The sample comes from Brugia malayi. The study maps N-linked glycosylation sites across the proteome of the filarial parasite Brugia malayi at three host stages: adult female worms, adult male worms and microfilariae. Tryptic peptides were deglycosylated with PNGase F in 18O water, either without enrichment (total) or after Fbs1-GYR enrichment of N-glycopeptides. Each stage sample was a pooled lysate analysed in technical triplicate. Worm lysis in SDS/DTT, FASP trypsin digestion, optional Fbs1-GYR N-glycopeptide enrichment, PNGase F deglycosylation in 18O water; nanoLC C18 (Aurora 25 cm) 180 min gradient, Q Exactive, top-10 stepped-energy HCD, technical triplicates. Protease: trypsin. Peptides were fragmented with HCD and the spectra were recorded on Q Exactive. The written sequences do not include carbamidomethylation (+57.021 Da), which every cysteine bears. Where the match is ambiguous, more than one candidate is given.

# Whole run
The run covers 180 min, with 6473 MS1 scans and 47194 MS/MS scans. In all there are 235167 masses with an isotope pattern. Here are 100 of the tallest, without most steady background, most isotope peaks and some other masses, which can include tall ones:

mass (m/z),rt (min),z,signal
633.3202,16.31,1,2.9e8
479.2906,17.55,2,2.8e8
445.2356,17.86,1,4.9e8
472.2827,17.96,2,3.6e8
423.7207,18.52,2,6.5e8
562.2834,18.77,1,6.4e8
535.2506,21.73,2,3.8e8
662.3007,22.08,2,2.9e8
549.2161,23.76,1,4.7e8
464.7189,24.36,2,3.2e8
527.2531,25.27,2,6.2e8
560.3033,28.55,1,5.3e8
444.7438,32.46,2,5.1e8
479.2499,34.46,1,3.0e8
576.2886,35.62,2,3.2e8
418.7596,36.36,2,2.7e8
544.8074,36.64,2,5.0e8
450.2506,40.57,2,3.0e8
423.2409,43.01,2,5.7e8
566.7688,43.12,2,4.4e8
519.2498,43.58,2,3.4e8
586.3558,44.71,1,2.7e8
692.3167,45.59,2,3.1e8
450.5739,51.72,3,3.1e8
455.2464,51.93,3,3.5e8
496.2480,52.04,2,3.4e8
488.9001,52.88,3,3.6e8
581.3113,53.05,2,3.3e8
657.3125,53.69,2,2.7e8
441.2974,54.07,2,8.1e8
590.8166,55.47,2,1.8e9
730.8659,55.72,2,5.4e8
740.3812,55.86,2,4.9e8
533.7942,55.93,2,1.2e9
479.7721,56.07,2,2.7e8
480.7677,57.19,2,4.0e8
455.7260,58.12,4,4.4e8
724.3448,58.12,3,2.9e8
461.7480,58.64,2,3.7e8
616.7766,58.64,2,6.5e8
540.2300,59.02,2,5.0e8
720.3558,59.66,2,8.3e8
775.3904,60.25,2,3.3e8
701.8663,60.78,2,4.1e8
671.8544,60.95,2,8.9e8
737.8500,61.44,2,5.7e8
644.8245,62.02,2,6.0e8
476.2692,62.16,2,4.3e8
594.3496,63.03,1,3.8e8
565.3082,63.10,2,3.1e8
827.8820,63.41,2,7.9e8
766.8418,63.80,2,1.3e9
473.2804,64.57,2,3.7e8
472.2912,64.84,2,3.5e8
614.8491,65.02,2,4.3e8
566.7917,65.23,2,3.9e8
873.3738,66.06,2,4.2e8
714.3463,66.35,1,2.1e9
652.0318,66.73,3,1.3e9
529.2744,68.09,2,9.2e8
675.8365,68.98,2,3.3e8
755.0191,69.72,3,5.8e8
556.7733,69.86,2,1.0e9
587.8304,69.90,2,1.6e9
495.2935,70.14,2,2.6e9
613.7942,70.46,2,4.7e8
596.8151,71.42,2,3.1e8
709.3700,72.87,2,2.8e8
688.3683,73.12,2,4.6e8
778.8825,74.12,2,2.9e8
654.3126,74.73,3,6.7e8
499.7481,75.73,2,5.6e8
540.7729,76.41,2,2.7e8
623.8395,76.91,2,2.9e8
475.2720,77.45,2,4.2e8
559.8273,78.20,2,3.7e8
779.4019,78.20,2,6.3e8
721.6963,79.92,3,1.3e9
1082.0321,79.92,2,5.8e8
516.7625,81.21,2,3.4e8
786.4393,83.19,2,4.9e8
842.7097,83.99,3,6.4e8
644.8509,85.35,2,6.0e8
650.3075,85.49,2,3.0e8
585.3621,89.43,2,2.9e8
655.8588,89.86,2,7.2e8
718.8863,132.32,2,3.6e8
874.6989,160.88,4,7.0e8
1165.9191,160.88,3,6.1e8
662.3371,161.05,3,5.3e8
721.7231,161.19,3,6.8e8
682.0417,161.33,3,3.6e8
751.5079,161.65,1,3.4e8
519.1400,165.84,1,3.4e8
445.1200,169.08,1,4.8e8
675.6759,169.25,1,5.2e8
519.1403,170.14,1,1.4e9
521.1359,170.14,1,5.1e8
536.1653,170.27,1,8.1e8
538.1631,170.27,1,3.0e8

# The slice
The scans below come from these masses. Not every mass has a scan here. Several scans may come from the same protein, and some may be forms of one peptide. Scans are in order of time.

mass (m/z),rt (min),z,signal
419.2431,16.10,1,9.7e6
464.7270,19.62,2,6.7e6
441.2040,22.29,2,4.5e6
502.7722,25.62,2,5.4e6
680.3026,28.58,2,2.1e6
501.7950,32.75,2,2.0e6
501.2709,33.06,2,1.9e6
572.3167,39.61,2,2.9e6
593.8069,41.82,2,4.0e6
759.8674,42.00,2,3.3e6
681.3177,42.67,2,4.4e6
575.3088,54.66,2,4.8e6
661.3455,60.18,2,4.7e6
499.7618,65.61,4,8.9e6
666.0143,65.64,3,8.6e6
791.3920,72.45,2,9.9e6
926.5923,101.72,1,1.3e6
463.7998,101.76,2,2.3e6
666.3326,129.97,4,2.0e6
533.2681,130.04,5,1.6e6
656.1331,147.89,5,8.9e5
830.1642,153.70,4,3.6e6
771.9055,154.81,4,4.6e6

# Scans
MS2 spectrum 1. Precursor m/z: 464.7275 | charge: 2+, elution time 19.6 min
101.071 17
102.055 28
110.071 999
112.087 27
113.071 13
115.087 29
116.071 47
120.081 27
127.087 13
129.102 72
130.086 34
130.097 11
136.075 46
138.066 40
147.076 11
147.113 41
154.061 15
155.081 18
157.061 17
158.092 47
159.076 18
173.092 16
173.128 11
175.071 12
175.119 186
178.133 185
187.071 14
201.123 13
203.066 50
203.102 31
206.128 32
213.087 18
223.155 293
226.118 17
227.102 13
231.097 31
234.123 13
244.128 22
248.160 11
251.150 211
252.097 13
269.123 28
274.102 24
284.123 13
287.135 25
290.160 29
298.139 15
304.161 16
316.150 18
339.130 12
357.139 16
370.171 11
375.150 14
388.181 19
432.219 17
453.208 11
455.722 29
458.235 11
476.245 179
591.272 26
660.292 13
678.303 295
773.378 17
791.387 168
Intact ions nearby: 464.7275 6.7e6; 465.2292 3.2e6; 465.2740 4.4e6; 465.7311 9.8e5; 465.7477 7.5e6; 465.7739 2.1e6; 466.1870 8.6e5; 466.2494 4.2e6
Identified fragments: {"imm(E)": 102.055, "imm(H)": 110.071, "imm(R-NH3)": 112.087, "int(AT-H2O)": 155.081, "y1-NH3": 158.092, "int(DA-CO)": 159.076, "int(AT)": 173.092, "int(LS-CO)": 173.128, "int(SD-CO)": 175.071, "y1": 175.119, "int(DA)": 187.071, "int(LS)": 201.123, "int(SD)": 203.066, "int(TE-CO)": 203.102, "int(TE-H2O)": 213.087, "a2": 223.155, "int(TE)": 231.097, "b2": 251.150, "int(SDA)": 274.102, "y2-NH3": 287.135, "int(LSD-H2O)": 298.139, "y2": 304.161, "int(LSD)": 316.150, "int(SDAT)": 375.150, "y3-NH3": 388.181, "b4": 453.208, "prec-H2O++": 455.722, "y4-H2O": 458.235, "y4": 476.245, "y5": 591.272, "y6-H2O": 660.292, "y6": 678.303, "y7-H2O": 773.378, "y7": 791.387}
Proposed peptide: HLSDATER (confidence 99%)
Protein: BMA-HSR-9, isoform c (Bma-hsr-9, A0A1P6C612)

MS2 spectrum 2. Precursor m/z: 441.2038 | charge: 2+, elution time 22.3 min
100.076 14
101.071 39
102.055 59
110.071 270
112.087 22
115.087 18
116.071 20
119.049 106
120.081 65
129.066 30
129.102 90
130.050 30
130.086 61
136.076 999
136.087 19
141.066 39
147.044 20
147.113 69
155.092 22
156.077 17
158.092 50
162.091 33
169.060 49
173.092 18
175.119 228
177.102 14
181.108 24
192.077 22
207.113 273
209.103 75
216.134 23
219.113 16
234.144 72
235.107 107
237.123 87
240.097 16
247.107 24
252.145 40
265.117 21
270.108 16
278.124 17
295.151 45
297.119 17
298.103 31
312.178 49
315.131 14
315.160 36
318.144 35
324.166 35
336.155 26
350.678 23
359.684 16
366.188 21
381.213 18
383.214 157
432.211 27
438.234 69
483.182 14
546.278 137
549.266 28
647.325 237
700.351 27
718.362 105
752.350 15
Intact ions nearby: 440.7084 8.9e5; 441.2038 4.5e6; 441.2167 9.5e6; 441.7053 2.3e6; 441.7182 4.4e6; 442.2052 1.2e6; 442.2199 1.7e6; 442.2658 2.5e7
Identified fragments: {"imm(Q)": 101.071, "a1": 102.055, "imm(F)": 120.081, "y1-H2O": 129.102, "y1-NH3": 130.086, "y1": 147.113, "b2-H2O": 169.060, "y2-H2O": 216.134, "y2": 234.144, "b3-H2O": 298.103, "y3": 381.213, "y4": 438.234, "b5-H2O": 483.182, "y5-NH3": 549.266, "y7": 752.350}
Proposed peptide: EGEQGFSK (confidence 90%)
Protein: BMA-HSR-9, isoform c (Bma-hsr-9, A0A1P6C612)
Probable co-eluting peptide: YATYAHR [z=2] - y1 175.119, b2 235.107, y2 312.178, b3 336.155, y3 383.214, y4 546.278, y5 647.325, y6 718.362

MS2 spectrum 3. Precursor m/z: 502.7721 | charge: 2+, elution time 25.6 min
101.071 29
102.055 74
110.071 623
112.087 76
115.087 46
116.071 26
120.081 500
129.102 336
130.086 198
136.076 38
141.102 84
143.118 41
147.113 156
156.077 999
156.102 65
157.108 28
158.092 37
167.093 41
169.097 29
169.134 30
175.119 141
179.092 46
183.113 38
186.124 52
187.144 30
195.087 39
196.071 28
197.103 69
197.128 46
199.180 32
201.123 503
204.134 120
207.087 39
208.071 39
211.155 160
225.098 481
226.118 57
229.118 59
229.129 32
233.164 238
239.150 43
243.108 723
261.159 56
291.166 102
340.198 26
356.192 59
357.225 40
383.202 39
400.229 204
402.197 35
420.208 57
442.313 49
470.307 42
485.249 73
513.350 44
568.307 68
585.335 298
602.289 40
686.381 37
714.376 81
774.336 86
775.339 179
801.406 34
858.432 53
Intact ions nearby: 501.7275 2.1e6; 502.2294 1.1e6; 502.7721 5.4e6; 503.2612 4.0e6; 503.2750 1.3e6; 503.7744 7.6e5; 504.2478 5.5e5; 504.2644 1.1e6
Identified fragments: {"imm(E)": 102.055, "imm(R-NH3)": 112.087, "y1-H2O": 129.102, "y1-NH3": 130.086, "y1": 147.113, "y2-H2O": 186.124, "y2": 204.134, "b2-NH3": 239.150, "y3": 291.166, "b3-NH3": 340.198, "b3": 357.225, "y4-H2O": 402.197, "y4": 420.208, "a4": 442.313, "b4": 470.307, "b5-NH3": 568.307, "b5": 585.335, "a6": 686.381, "b6": 714.376, "b7": 801.406, "b8": 858.432}
Proposed peptide: RVTIDESGK (confidence 99%)
Protein: BMA-WAH-1 (bma-wah-1, A0A0K0JQ16)

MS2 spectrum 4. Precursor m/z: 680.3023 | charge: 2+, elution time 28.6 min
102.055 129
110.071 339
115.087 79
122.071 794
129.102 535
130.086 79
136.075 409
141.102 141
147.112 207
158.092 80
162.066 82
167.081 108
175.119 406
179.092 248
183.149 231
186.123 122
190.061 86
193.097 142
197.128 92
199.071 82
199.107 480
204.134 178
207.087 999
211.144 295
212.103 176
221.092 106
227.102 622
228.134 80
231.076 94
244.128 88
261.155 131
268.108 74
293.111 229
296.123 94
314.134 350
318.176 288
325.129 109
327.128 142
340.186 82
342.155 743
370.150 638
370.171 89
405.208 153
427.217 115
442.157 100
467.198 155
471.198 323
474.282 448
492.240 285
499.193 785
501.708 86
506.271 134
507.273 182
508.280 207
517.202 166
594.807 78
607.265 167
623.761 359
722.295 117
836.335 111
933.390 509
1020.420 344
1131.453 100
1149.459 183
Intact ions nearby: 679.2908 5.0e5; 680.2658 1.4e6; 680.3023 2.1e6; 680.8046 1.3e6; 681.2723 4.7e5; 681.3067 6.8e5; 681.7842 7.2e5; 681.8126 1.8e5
Identified fragments: {"imm(E)": 102.055, "y1-H2O": 129.102, "y1-NH3": 130.086, "y1": 147.112, "a2": 183.149, "y2-H2O": 186.123, "y2": 204.134, "b2": 211.144, "y3-NH3": 244.128, "y3": 261.155, "int(PES-H2O)": 296.123, "int(PES)": 314.134, "y4": 318.176, "int(PND)": 327.128, "b3": 340.186, "y5": 405.208, "b4": 427.217, "int(PNDD)": 442.157, "y10++": 467.198, "y6": 492.240, "y11-H2O++": 501.708, "y7": 607.265, "y13++": 623.761, "y8": 722.295, "y9": 836.335, "y10": 933.390, "y11": 1020.420, "y12-H2O": 1131.453, "y12": 1149.459}
Proposed peptide: LPESPNDDSSGGGK (confidence 99%)
Protein: BMA-WAH-1 (bma-wah-1, A0A0K0JQ16)

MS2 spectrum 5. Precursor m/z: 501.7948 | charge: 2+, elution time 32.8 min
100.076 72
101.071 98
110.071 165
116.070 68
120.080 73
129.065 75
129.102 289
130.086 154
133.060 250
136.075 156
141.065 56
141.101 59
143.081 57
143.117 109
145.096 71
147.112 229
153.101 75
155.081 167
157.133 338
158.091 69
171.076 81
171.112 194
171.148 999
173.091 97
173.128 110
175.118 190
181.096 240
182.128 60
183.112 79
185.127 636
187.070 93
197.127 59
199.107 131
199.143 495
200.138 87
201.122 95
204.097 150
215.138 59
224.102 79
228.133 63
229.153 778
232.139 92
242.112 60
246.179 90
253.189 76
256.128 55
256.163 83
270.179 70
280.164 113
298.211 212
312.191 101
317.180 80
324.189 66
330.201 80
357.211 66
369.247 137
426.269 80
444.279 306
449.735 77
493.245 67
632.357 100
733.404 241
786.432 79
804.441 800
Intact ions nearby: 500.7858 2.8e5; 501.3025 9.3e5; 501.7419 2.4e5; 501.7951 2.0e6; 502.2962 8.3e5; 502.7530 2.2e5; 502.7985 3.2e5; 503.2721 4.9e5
Identified fragments: {"y1-H2O": 129.102, "y1-NH3": 130.086, "int(VA-CO)": 143.117, "int(AT-CO)": 145.096, "y1": 147.112, "int(AT-H2O)": 155.081, "int(VA)": 171.112, "a2": 171.148, "int(AT)": 173.091, "int(TV-CO)": 173.128, "int(TP-H2O)": 181.096, "int(TV-H2O)": 183.112, "int(TP)": 199.107, "b2": 199.143, "int(TV)": 201.122, "y2-NH3": 229.153, "y2": 246.179, "b3": 270.179, "y3-NH3": 330.201, "y4-H2O": 426.269, "y4": 444.279, "y6": 632.357, "y7": 733.404, "y8-H2O": 786.432, "y8": 804.441}
Proposed peptide: VVATSTPTVK (confidence 99%)
Protein: BMA-HSR-9, isoform c (Bma-hsr-9, A0A1P6C612)

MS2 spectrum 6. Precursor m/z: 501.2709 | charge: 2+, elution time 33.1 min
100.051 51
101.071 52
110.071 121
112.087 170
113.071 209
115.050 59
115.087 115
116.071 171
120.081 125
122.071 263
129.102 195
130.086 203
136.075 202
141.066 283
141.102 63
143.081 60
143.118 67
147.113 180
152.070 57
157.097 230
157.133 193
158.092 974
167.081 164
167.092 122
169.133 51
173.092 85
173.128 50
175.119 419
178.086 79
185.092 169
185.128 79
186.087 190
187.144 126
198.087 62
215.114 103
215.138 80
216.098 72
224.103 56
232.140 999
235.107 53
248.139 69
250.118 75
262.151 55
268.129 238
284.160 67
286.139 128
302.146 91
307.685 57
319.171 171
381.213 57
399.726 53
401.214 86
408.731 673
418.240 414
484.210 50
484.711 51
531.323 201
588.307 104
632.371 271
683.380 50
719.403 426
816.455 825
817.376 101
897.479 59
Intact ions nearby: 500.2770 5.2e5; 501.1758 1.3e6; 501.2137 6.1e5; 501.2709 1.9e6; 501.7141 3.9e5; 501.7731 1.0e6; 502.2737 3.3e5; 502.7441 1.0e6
Identified fragments: {"imm(R-NH3)": 112.087, "int(VG-CO)": 129.102, "int(VG)": 157.097, "a2": 158.092, "int(PS-H2O)": 167.081, "y1": 175.119, "int(PS)": 185.092, "b2": 186.087, "int(TI-CO)": 187.144, "int(TI)": 215.138, "y2": 262.151, "int(PST-H2O)": 268.129, "int(PST)": 286.139, "y3-NH3": 302.146, "y6-H2O++": 307.685, "y3": 319.171, "y8-H2O++": 399.726, "y4-NH3": 401.214, "y8++": 408.731, "y4": 418.240, "y5": 531.323, "y6": 632.371, "y7": 719.403, "y8": 816.455}
Proposed peptide: NAPSTIVGSR (confidence 99%)
Protein: BMA-HSR-9, isoform c (Bma-hsr-9, A0A1P6C612)

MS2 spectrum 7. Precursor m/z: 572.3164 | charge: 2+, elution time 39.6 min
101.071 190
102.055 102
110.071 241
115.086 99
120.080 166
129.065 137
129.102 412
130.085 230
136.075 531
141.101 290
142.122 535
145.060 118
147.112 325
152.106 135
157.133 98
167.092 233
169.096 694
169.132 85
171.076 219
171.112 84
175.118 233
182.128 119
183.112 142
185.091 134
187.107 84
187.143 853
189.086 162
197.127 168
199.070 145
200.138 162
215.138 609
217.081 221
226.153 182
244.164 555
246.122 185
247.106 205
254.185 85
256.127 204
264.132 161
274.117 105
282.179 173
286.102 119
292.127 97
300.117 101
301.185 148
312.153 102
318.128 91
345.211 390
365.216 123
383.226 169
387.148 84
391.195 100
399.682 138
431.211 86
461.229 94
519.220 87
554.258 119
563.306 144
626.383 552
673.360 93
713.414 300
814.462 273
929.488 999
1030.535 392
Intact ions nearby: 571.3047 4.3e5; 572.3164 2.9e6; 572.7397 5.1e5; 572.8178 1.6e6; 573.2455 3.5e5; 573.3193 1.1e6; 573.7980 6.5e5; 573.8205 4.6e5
Identified fragments: {"y1-H2O": 129.102, "y1-NH3": 130.085, "int(PA-CO)": 141.101, "y1": 147.112, "int(PA)": 169.096, "int(TS-H2O)": 171.076, "int(SP)": 185.091, "a2": 187.143, "int(TS)": 189.086, "b2-H2O": 197.127, "int(TD-H2O)": 199.070, "b2": 215.138, "int(TD)": 217.081, "y2-H2O": 226.153, "y2": 244.164, "int(SPA)": 256.127, "int(PAI)": 282.179, "int(TDT-H2O)": 300.117, "b3-H2O": 312.153, "int(TDT)": 318.128, "y3": 345.211, "int(PAIT)": 383.226, "b4": 431.211, "prec-H2O++": 563.306, "y6": 626.383, "y7": 713.414, "y8": 814.462, "y9": 929.488, "y10": 1030.535}
Proposed peptide: ITDTSPAITPK (confidence 99%)
Protein: BMA-HSR-9, isoform c (Bma-hsr-9, A0A1P6C612)

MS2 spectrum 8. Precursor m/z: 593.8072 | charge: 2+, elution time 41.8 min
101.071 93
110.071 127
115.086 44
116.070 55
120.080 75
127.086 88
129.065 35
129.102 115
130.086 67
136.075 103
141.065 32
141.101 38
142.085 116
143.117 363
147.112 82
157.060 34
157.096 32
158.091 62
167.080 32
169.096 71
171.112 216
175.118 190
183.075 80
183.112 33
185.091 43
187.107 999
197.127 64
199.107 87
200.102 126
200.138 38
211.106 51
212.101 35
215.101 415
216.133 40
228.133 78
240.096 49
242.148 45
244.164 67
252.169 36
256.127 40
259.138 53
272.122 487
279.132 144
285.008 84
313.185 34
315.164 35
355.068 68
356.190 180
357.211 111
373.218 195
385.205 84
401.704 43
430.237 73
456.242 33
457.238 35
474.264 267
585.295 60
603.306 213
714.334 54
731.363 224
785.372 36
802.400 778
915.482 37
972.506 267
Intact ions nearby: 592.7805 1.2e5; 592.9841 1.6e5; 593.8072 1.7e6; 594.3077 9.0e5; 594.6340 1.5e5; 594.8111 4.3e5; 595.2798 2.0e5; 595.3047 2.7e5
Identified fragments: {"imm(Q)": 101.071, "int(VG-CO)": 129.102, "int(GI-CO)": 143.117, "int(VG)": 157.096, "y1-NH3": 158.091, "int(GI)": 171.112, "y1": 175.118, "a2": 187.107, "int(TP)": 199.107, "int(AQ)": 200.102, "b2": 215.101, "int(GIA)": 242.148, "y2-NH3": 259.138, "b3": 272.122, "int(IAQ)": 313.185, "y3-NH3": 356.190, "a4": 357.211, "y3": 373.218, "b4": 385.205, "y7++": 401.704, "b5": 456.242, "y4-NH3": 457.238, "y4": 474.264, "prec-NH3++": 585.295, "y5": 603.306, "y6-NH3": 714.334, "y6": 731.363, "y7-NH3": 785.372, "y7": 802.400, "y8": 915.482, "y9": 972.506}
Proposed peptide: DVGIAQETPTR (confidence 99%)
Protein: BMA-HSR-9, isoform c (Bma-hsr-9, A0A1P6C612)

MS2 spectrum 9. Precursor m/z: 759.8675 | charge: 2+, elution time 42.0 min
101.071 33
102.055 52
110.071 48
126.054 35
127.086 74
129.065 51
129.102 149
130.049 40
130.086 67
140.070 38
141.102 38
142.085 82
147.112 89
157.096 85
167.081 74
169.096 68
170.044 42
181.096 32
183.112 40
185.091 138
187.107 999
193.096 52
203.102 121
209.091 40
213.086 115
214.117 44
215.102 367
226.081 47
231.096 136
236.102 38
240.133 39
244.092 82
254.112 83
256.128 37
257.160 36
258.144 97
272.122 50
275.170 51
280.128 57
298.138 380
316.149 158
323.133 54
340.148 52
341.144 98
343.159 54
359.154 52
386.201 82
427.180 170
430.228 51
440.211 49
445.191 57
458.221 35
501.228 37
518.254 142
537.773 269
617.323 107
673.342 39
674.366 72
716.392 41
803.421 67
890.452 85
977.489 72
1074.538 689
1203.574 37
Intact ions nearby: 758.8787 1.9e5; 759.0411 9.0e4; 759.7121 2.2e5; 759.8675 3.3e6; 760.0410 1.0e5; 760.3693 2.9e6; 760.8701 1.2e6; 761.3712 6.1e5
Identified fragments: {"imm(Q)": 101.071, "imm(E)": 102.055, "y1-H2O": 129.102, "y1-NH3": 130.086, "y1": 147.112, "int(PS-CO)": 157.096, "int(PS-H2O)": 167.081, "int(PS)": 185.091, "a2": 187.107, "int(TE-CO)": 203.102, "int(TE-H2O)": 213.086, "int(VN)": 214.117, "b2": 215.102, "int(NE-H2O)": 226.081, "int(TE)": 231.096, "int(NE)": 244.092, "int(PSS-H2O)": 254.112, "y2-H2O": 257.160, "y2-NH3": 258.144, "int(PSS)": 272.122, "y2": 275.170, "b3-H2O": 298.138, "b3": 316.149, "int(VNE)": 343.159, "int(PSSS)": 359.154, "y3-H2O": 386.201, "b4-H2O": 427.180, "b4": 445.191, "int(PSSSV)": 458.221, "y4-NH3": 501.228, "y4": 518.254, "y10++": 537.773, "y5": 617.323, "y6": 716.392, "y7": 803.421, "y8": 890.452, "y9": 977.489, "y10": 1074.538, "y11": 1203.574}
Proposed peptide: DVTEPSSSVVNEQK (confidence 99%)
Protein: BMA-HSR-9, isoform c (Bma-hsr-9, A0A1P6C612)

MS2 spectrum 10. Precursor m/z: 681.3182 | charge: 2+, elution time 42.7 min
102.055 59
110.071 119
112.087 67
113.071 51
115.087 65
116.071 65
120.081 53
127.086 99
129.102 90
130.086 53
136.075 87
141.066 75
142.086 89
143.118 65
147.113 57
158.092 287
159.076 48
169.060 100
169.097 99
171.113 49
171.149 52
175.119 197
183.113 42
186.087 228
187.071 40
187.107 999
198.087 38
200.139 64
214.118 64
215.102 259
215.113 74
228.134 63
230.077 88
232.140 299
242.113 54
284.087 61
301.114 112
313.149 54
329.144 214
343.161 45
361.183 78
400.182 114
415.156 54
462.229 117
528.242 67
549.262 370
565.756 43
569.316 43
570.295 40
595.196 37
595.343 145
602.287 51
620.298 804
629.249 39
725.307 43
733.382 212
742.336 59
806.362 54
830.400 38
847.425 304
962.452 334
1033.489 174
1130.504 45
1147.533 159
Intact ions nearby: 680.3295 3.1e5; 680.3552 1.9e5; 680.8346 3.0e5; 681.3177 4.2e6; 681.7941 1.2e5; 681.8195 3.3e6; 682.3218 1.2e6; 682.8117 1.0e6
Identified fragments: {"imm(E)": 102.055, "imm(R-NH3)": 112.087, "int(AS-H2O)": 141.066, "y1-NH3": 158.092, "int(AS)": 159.076, "y1": 175.119, "int(NA)": 186.087, "int(AD)": 187.071, "a2": 187.107, "int(NI-CO)": 200.139, "int(VN)": 214.118, "b2": 215.102, "y2-NH3": 215.113, "int(NI)": 228.134, "int(DN)": 230.077, "y2": 232.140, "int(NAD)": 301.114, "b3": 329.144, "int(DNI)": 343.161, "y3": 361.183, "b4": 400.182, "int(NADN)": 415.156, "y4": 462.229, "y5": 549.262, "y11-NH3++": 565.756, "y6-H2O": 602.287, "y6": 620.298, "b6": 629.249, "b7-NH3": 725.307, "y7": 733.382, "b7": 742.336, "y8-NH3": 830.400, "y8": 847.425, "y9": 962.452, "y10": 1033.489, "b11": 1130.504, "y11": 1147.533}
Proposed peptide: DVNADNIASTEGR (confidence 99%)
Protein: BMA-HSR-9, isoform c (Bma-hsr-9, A0A1P6C612)

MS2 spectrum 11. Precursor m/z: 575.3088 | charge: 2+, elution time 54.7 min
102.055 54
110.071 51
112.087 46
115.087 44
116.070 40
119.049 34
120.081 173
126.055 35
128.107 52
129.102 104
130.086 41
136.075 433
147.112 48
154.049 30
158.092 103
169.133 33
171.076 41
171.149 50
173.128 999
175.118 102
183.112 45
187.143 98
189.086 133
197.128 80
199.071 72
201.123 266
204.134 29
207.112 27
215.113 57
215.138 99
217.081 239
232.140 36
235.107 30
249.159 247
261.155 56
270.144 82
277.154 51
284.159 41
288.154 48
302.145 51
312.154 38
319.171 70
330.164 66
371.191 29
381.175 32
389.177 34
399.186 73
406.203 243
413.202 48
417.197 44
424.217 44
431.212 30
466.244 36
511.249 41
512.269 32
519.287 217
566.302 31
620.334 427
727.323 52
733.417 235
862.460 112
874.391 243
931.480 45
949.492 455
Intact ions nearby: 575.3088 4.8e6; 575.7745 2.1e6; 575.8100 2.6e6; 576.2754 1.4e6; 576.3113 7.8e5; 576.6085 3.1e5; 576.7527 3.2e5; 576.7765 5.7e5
Identified fragments: {"imm(E)": 102.055, "imm(R-NH3)": 112.087, "y1-NH3": 158.092, "a2": 173.128, "y1": 175.118, "b2-H2O": 183.112, "int(LT-CO)": 187.143, "int(SE-CO)": 189.086, "int(LT-H2O)": 197.128, "int(SE-H2O)": 199.071, "b2": 201.123, "y2-NH3": 215.113, "int(LT)": 215.138, "int(SE)": 217.081, "y2": 232.140, "b3-H2O": 270.144, "b3": 288.154, "y3-NH3": 302.145, "int(LSE-H2O)": 312.154, "y3": 319.171, "int(LSE)": 330.164, "y4-NH3": 389.177, "b4-H2O": 399.186, "y4": 406.203, "b4": 417.197, "int(SELT)": 431.212, "y9-H2O++": 466.244, "b5-H2O": 512.269, "y5": 519.287, "prec-H2O++": 566.302, "y6": 620.334, "y7": 733.417, "y8": 862.460, "y9-H2O": 931.480, "y9": 949.492}
Proposed peptide: SLSELTLSSGR (confidence 99%)
Protein: BMA-HSR-9, isoform c (Bma-hsr-9, A0A1P6C612)

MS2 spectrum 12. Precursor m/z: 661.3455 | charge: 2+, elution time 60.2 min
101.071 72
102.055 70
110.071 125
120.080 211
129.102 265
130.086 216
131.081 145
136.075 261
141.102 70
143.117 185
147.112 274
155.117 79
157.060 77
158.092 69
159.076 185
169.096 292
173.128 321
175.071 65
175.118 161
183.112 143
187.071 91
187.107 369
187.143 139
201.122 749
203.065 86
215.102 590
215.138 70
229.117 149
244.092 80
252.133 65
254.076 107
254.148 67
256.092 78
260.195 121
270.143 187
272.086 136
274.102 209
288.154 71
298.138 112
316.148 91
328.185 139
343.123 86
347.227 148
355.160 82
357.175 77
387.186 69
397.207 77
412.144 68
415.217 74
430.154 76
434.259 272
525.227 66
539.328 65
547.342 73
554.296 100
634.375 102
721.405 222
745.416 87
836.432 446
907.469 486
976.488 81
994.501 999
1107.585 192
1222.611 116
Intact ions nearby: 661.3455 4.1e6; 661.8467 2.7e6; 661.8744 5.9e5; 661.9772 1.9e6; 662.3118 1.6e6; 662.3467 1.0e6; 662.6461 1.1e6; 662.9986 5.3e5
Identified fragments: {"y1-H2O": 129.102, "y1-NH3": 130.086, "int(SA-CO)": 131.081, "y1": 147.112, "int(SS-H2O)": 157.060, "int(SA)": 159.076, "int(IS-CO)": 173.128, "int(SS)": 175.071, "int(IS-H2O)": 183.112, "int(AD)": 187.071, "a2": 187.107, "int(IS)": 201.122, "int(DS)": 203.065, "b2": 215.102, "int(DI)": 229.117, "int(SAD-H2O)": 256.092, "y2": 260.195, "int(SSI-H2O)": 270.143, "int(SAD)": 274.102, "int(SSI)": 288.154, "int(DIS-H2O)": 298.138, "int(DIS)": 316.148, "b3": 328.185, "y3": 347.227, "int(DISA)": 387.186, "b4-H2O": 397.207, "b4": 415.217, "y4": 434.259, "y5": 547.342, "y11++": 554.296, "y6": 634.375, "y7": 721.405, "y8": 836.432, "y9": 907.469, "y10-H2O": 976.488, "y10": 994.501, "y11": 1107.585, "y12": 1222.611}
Proposed peptide: VDISADSSISSIK (confidence 99%)
Protein: BMA-WAH-1 (bma-wah-1, A0A0K0JQ16)

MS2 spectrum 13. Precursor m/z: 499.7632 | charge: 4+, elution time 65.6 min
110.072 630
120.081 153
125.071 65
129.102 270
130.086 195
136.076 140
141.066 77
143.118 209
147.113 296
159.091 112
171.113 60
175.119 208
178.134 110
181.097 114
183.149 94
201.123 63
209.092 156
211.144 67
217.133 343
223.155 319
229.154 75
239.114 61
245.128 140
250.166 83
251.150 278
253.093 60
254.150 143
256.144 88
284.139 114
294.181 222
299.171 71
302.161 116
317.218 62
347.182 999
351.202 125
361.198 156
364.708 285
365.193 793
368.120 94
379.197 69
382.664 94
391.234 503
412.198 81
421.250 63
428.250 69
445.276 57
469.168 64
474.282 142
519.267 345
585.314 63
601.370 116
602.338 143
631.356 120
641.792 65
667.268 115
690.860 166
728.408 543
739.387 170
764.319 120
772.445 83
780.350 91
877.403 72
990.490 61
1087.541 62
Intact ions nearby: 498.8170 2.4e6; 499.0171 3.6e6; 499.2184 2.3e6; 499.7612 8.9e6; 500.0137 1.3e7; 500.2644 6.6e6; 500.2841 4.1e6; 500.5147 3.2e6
Identified fragments: {"imm(H)": 110.072, "imm(F)": 120.081, "y1-H2O": 129.102, "y1-NH3": 130.086, "y1": 147.113, "int(IP-CO)": 183.149, "int(IP)": 211.144, "int(PF-CO)": 217.133, "a2": 223.155, "int(TH)": 239.114, "int(PF)": 245.128, "b2": 251.150, "int(HD)": 253.093, "y2": 294.181, "b3-H2O": 347.182, "b3": 365.193, "int(HDD)": 368.120, "y3": 391.234, "int(THDD)": 469.168, "b5": 519.267, "y5": 601.370, "b12++": 641.792, "int(PTTHDD)": 667.268, "y12++": 690.860, "y13++": 739.387}
Proposed peptide: HINPGPPTTHDDIPIPFK (confidence 99%)
Protein: BMA-WAH-1 (bma-wah-1, A0A0K0JQ16)

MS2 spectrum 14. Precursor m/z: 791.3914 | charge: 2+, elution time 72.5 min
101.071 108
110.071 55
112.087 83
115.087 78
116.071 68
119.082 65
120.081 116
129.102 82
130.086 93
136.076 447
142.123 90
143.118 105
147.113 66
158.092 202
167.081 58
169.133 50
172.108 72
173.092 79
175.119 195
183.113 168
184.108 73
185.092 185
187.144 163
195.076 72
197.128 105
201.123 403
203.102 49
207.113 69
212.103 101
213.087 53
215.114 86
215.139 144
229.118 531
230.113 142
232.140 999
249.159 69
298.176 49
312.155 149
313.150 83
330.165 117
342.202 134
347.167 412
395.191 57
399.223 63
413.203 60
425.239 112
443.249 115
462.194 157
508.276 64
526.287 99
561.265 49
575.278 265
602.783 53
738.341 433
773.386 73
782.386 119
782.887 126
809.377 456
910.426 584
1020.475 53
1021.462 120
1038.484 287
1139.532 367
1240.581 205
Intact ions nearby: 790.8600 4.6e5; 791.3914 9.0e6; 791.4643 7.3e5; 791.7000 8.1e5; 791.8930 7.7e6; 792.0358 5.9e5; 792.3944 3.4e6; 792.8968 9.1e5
Identified fragments: {"imm(Q)": 101.071, "imm(R-NH3)": 112.087, "imm(Y)": 136.076, "y1-NH3": 158.092, "int(TA)": 173.092, "y1": 175.119, "int(TT-H2O)": 185.092, "int(LT-CO)": 187.144, "int(LT-H2O)": 197.128, "a2": 201.123, "int(TT)": 203.102, "int(TQ-H2O)": 212.103, "y2-NH3": 215.114, "int(LT)": 215.139, "b2": 229.118, "int(TQ)": 230.113, "y2": 232.140, "int(DLT-H2O)": 312.155, "int(DLT)": 330.165, "b3": 342.202, "y3": 347.167, "b4-H2O": 425.239, "b4": 443.249, "y4": 462.194, "b5-H2O": 526.287, "y10-H2O++": 561.265, "y5": 575.278, "y6": 738.341, "prec-H2O++": 782.386, "prec-H2O++ M+1": 782.887, "y7": 809.377, "y8": 910.426, "y9-H2O": 1020.475, "y9-NH3": 1021.462, "y9": 1038.484, "y10": 1139.532, "y11": 1240.581}
Proposed peptide: LDLTTQTAYLDDGR (confidence 99%)
Protein: BMA-WAH-1 (bma-wah-1, A0A0K0JQ16)

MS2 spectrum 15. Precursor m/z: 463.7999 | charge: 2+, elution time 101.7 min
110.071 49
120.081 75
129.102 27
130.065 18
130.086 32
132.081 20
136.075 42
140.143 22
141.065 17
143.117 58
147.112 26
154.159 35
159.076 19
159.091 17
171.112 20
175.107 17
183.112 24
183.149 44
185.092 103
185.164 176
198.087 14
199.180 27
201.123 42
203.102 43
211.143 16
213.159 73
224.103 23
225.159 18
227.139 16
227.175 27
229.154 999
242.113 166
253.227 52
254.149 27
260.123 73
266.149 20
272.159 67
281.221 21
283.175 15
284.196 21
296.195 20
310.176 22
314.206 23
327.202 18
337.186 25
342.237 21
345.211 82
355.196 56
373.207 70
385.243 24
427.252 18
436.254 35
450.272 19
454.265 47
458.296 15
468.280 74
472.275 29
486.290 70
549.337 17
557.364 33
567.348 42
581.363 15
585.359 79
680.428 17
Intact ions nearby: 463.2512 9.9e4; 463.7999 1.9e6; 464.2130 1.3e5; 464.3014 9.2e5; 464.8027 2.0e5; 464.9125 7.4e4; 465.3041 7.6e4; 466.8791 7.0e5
Identified fragments: {"int(TG-H2O)": 141.065, "int(GI-CO)": 143.117, "int(TG)": 159.076, "int(GI)": 171.112, "int(TT-CO)": 175.107, "int(VT-H2O)": 183.112, "int(TT-H2O)": 185.092, "a2": 185.164, "int(II-CO)": 199.180, "int(VT)": 201.123, "int(TT)": 203.102, "y2-H2O": 211.143, "b2": 213.159, "int(II)": 227.175, "y2": 229.154, "int(TTG-H2O)": 242.113, "int(TGI-H2O)": 254.149, "int(TTG)": 260.123, "int(TGI)": 272.159, "int(GII)": 284.196, "b3-H2O": 296.195, "b3": 314.206, "y3": 342.237, "int(TTGI)": 373.207, "int(TGII)": 385.243, "b5-H2O": 454.265, "b5": 472.275, "a6": 557.364, "b6-H2O": 567.348, "b6": 585.359, "b7-H2O": 680.428}
Proposed peptide: LVTTGIIPL (confidence 98%)
Protein: BMA-HSR-9, isoform c (Bma-hsr-9, A0A1P6C612)

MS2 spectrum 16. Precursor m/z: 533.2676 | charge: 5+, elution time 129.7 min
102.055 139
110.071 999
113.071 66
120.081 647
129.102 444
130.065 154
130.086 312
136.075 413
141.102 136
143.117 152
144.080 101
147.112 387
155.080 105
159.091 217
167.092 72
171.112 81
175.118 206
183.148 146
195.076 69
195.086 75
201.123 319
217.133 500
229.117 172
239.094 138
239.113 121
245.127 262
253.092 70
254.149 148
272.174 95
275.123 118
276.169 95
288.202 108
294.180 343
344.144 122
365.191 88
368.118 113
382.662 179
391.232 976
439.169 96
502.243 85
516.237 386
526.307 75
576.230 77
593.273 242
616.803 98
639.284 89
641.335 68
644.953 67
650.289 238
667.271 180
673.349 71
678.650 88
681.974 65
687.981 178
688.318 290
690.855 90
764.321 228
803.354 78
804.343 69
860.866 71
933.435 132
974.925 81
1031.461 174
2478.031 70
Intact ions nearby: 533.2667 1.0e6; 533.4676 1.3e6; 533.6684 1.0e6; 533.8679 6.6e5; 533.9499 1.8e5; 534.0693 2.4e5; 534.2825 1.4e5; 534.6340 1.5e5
Compared with scan 13, the neutral mass is about 666.28 Da heavier. Shared peaks include scan 13's y1, y2, y3 and y12++. Moved by the same mass, divided by the ion's charge: scan 13's b3 to 1031.461 (b8 here), b12++ to 974.925 (b17++ here).
Identified fragments: {"imm(E)": 102.055, "imm(H)": 110.071, "imm(F)": 120.081, "y1-H2O": 129.102, "y1-NH3": 130.086, "y1": 147.112, "int(PG)": 155.080, "imm(W)": 159.091, "a2": 201.123, "int(PF-CO)": 217.133, "b2": 229.117, "int(TH)": 239.113, "int(PF)": 245.127, "int(HD)": 253.092, "int(HH)": 275.123, "y2-H2O": 276.169, "y2": 294.180, "b3": 344.144, "int(HIN)": 365.191, "int(HDD)": 368.118, "y3": 391.232, "int(DWH)": 439.169, "b8++": 516.237, "int(DWHH)": 576.230, "b10++": 593.273, "b17+++": 650.289, "b18+++": 687.981, "b18+++ M+1": 688.318, "y12++": 690.855, "b6": 804.343, "b17++": 974.925, "b8": 1031.461}
Proposed peptide: VEDWHHINPGPPTTHDDIPIPFK (confidence 99%)
Protein: BMA-WAH-1 (bma-wah-1, A0A0K0JQ16)

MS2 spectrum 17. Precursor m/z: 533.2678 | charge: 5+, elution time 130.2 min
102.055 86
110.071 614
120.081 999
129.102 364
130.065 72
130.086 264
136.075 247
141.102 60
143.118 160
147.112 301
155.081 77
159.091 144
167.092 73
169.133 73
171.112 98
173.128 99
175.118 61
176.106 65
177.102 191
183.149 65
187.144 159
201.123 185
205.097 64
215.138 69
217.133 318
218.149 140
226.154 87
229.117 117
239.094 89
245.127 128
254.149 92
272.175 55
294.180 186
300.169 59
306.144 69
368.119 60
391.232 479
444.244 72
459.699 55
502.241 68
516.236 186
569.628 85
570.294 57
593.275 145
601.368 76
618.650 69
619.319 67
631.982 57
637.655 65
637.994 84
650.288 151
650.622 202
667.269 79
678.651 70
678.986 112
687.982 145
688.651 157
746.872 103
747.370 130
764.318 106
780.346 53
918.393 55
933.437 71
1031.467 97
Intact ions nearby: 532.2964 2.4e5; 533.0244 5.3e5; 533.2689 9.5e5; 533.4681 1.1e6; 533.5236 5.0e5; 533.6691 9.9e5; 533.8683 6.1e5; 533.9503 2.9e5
Same precursor as scan 16. Shared peaks include scan 16's b8, b8++, b10++, b17+++, b18+++, y1, y2 and y3.
Identified fragments: {"imm(E)": 102.055, "imm(H)": 110.071, "imm(F)": 120.081, "y1-H2O": 129.102, "y1-NH3": 130.086, "y1": 147.112, "int(PG)": 155.081, "imm(W)": 159.091, "a2": 201.123, "int(PF-CO)": 217.133, "b2": 229.117, "int(PF)": 245.127, "y2": 294.180, "int(HDD)": 368.119, "y3": 391.232, "b8++": 516.236, "b10++": 593.275, "y5": 601.368, "b17+++": 650.288, "b17+++ M+1": 650.622, "int(PTTHDD)": 667.269, "b18+++": 687.982, "b8": 1031.467}
Proposed peptide: VEDWHHINPGPPTTHDDIPIPFK (confidence 90%)
Protein: BMA-WAH-1 (bma-wah-1, A0A0K0JQ16)

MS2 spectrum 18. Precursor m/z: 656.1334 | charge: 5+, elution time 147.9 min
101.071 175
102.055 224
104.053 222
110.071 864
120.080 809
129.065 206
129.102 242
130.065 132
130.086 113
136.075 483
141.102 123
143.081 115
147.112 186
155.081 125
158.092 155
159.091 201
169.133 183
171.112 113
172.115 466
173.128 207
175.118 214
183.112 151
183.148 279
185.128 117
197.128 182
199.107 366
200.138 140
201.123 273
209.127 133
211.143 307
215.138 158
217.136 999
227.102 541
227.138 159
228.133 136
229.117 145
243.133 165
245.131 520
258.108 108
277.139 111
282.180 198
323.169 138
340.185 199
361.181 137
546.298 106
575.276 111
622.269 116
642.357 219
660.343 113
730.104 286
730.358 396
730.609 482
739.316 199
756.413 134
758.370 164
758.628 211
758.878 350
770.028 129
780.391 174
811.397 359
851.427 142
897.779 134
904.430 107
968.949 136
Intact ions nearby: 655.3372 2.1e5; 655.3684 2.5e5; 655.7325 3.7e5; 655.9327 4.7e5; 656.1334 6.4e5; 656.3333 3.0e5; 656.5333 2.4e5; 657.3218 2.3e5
Identified fragments: {"imm(Q)": 101.071, "imm(E)": 102.055, "imm(M)": 104.053, "imm(H)": 110.071, "imm(Y)": 136.075, "y1-NH3": 158.092, "y1": 175.118, "a2": 217.136, "b2": 245.131, "int(LPE)": 340.185, "y5": 546.298, "y7": 780.391, "y14++": 811.397, "y8": 851.427, "y24+++": 897.779, "y16++": 904.430, "y17++": 968.949}
Proposed peptide: MILPELSALEQLEADHRPNEHAAYNVGTR with an M+2 precursor (confidence 90%)
Protein: BMA-HSR-9, isoform c (Bma-hsr-9, A0A1P6C612)

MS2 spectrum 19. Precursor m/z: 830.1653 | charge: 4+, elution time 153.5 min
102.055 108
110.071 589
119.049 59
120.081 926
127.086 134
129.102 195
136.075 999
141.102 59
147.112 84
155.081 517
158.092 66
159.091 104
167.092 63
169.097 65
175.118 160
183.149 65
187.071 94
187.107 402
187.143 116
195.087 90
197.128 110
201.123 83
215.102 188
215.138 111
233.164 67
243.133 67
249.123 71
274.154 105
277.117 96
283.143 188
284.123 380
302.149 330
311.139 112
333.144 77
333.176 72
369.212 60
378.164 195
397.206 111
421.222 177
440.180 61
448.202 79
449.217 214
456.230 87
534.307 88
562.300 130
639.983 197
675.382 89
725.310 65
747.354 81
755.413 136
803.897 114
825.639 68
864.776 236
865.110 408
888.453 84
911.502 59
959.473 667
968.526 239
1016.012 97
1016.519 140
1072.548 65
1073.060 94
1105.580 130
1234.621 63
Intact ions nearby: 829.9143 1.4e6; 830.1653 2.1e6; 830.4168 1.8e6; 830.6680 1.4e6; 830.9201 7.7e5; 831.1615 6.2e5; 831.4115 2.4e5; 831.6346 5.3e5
Identified fragments: {"imm(E)": 102.055, "imm(H)": 110.071, "imm(F)": 120.081, "int(PG-CO)": 127.086, "imm(Y)": 136.075, "int(AP-CO)": 141.102, "int(PG)": 155.081, "y1-NH3": 158.092, "int(HG-CO)": 167.092, "int(AP)": 169.097, "y1": 175.118, "int(GE)": 187.071, "a2": 187.107, "int(HG)": 195.087, "int(SL)": 201.123, "b2": 215.102, "int(EI-CO)": 215.138, "int(EI)": 243.133, "int(FE-CO)": 249.123, "int(FE)": 277.117, "int(YF-CO)": 283.143, "int(PGE)": 284.123, "int(PGF)": 302.149, "int(YF)": 311.139, "b3": 378.164, "int(LPGE)": 397.206, "int(YFE)": 440.180, "int(PGFF)": 449.217, "y4": 456.230, "int(PGFFI)": 562.300, "y19+++": 639.983, "int(PGFFIL)": 675.382, "b6": 725.310, "y7": 755.413, "y25+++": 864.776, "y25+++ M+1": 865.110, "y26+++": 888.453, "y9": 911.502, "y19++": 959.473, "y10": 968.526, "y20++": 1016.012, "y20++ M+1": 1016.519, "y21++": 1072.548, "y11": 1105.580, "y12": 1234.621}
Proposed peptide: DVYFEAPGFFILPGEIESAEHGGVSLVSGHR with an M+1 precursor (confidence 90%)
Protein: BMA-WAH-1 (bma-wah-1, A0A0K0JQ16)

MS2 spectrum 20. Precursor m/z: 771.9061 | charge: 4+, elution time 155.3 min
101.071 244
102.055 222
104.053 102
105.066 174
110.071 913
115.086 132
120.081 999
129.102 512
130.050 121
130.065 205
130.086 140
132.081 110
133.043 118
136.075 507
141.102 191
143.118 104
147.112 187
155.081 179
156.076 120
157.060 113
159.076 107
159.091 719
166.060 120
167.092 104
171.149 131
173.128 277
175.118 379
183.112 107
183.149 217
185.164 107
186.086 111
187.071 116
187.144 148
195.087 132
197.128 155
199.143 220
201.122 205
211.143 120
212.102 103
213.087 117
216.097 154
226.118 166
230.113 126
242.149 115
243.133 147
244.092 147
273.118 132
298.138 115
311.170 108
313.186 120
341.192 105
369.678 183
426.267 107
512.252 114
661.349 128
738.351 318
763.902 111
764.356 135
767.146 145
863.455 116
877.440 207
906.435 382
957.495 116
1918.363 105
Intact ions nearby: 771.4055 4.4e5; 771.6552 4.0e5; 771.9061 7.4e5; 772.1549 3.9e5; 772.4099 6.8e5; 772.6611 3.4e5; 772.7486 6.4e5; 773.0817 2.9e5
Identified fragments: {"imm(Q)": 101.071, "imm(E)": 102.055, "imm(H)": 110.071, "imm(W)": 159.091, "y1": 175.118, "int(GAT-H2O)": 212.102, "b2": 216.097, "int(GAT)": 230.113, "b3": 273.118, "int(APE)": 298.138, "int(IQA)": 313.186, "y6++": 369.678, "int(IIQA)": 426.267, "y4": 512.252, "y6": 738.351, "y14++": 763.902, "prec-H2O++++": 767.146, "y16++": 863.455, "y8": 906.435}
Proposed peptide: SQGATVVSSEWIIQAIIHGSLPAPEAHER with an M+1 precursor (confidence 90%)
Protein: BMA-HSR-9, isoform c (Bma-hsr-9, A0A1P6C612)

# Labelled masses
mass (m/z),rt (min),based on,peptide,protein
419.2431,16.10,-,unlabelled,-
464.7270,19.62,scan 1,HLSDATER,Bma-hsr-9
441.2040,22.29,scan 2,EGEQGFSK,Bma-hsr-9
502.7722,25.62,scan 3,RVTIDESGK,bma-wah-1
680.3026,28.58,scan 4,LPESPNDDSSGGGK,bma-wah-1
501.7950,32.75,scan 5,VVATSTPTVK,Bma-hsr-9
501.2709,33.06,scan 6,NAPSTIVGSR,Bma-hsr-9
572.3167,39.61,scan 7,ITDTSPAITPK,Bma-hsr-9
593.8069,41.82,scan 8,DVGIAQETPTR,Bma-hsr-9
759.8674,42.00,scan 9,DVTEPSSSVVNEQK,Bma-hsr-9
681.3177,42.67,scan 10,DVNADNIASTEGR,Bma-hsr-9
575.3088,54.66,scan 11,SLSELTLSSGR,Bma-hsr-9
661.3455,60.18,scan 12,VDISADSSISSIK,bma-wah-1
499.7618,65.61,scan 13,HINPGPPTTHDDIPIPFK,bma-wah-1
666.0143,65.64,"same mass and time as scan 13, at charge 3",HINPGPPTTHDDIPIPFK,bma-wah-1
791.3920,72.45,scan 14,LDLTTQTAYLDDGR,bma-wah-1
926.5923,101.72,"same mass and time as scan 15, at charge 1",LVTTGIIPL,Bma-hsr-9
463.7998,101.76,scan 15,LVTTGIIPL,Bma-hsr-9
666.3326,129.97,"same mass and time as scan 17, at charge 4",VEDWHHINPGPPTTHDDIPIPFK,bma-wah-1
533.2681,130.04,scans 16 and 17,VEDWHHINPGPPTTHDDIPIPFK,bma-wah-1
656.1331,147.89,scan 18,MILPELSALEQLEADHRPNEHAAYNVGTR with an M+2 precursor,Bma-hsr-9
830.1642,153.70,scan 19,DVYFEAPGFFILPGEIESAEHGGVSLVSGHR with an M+1 precursor,bma-wah-1
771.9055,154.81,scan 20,SQGATVVSSEWIIQAIIHGSLPAPEAHER with an M+1 precursor,Bma-hsr-9

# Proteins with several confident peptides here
- Scans 1, 2, 5, 6, 7, 8, 9, 10, 11, 15, 18 and 20: 12 peptides of BMA-HSR-9, isoform c (Bma-hsr-9, A0A1P6C612). These scans cover residues 104-117, 129-136, 264-274, 350-359, 391-400, 493-503, 571-581, 586-614, 651-659, 740-752, 850-857 and 1014-1042 of its 1052 residues.
- Scans 3, 4, 12, 13, 14, 16, 17 and 19: 7 peptides of BMA-WAH-1 (bma-wah-1, A0A0K0JQ16). These scans cover residues 59-81, 139-152, 186-198, 304-334, 338-351 and 473-481 of its 681 residues.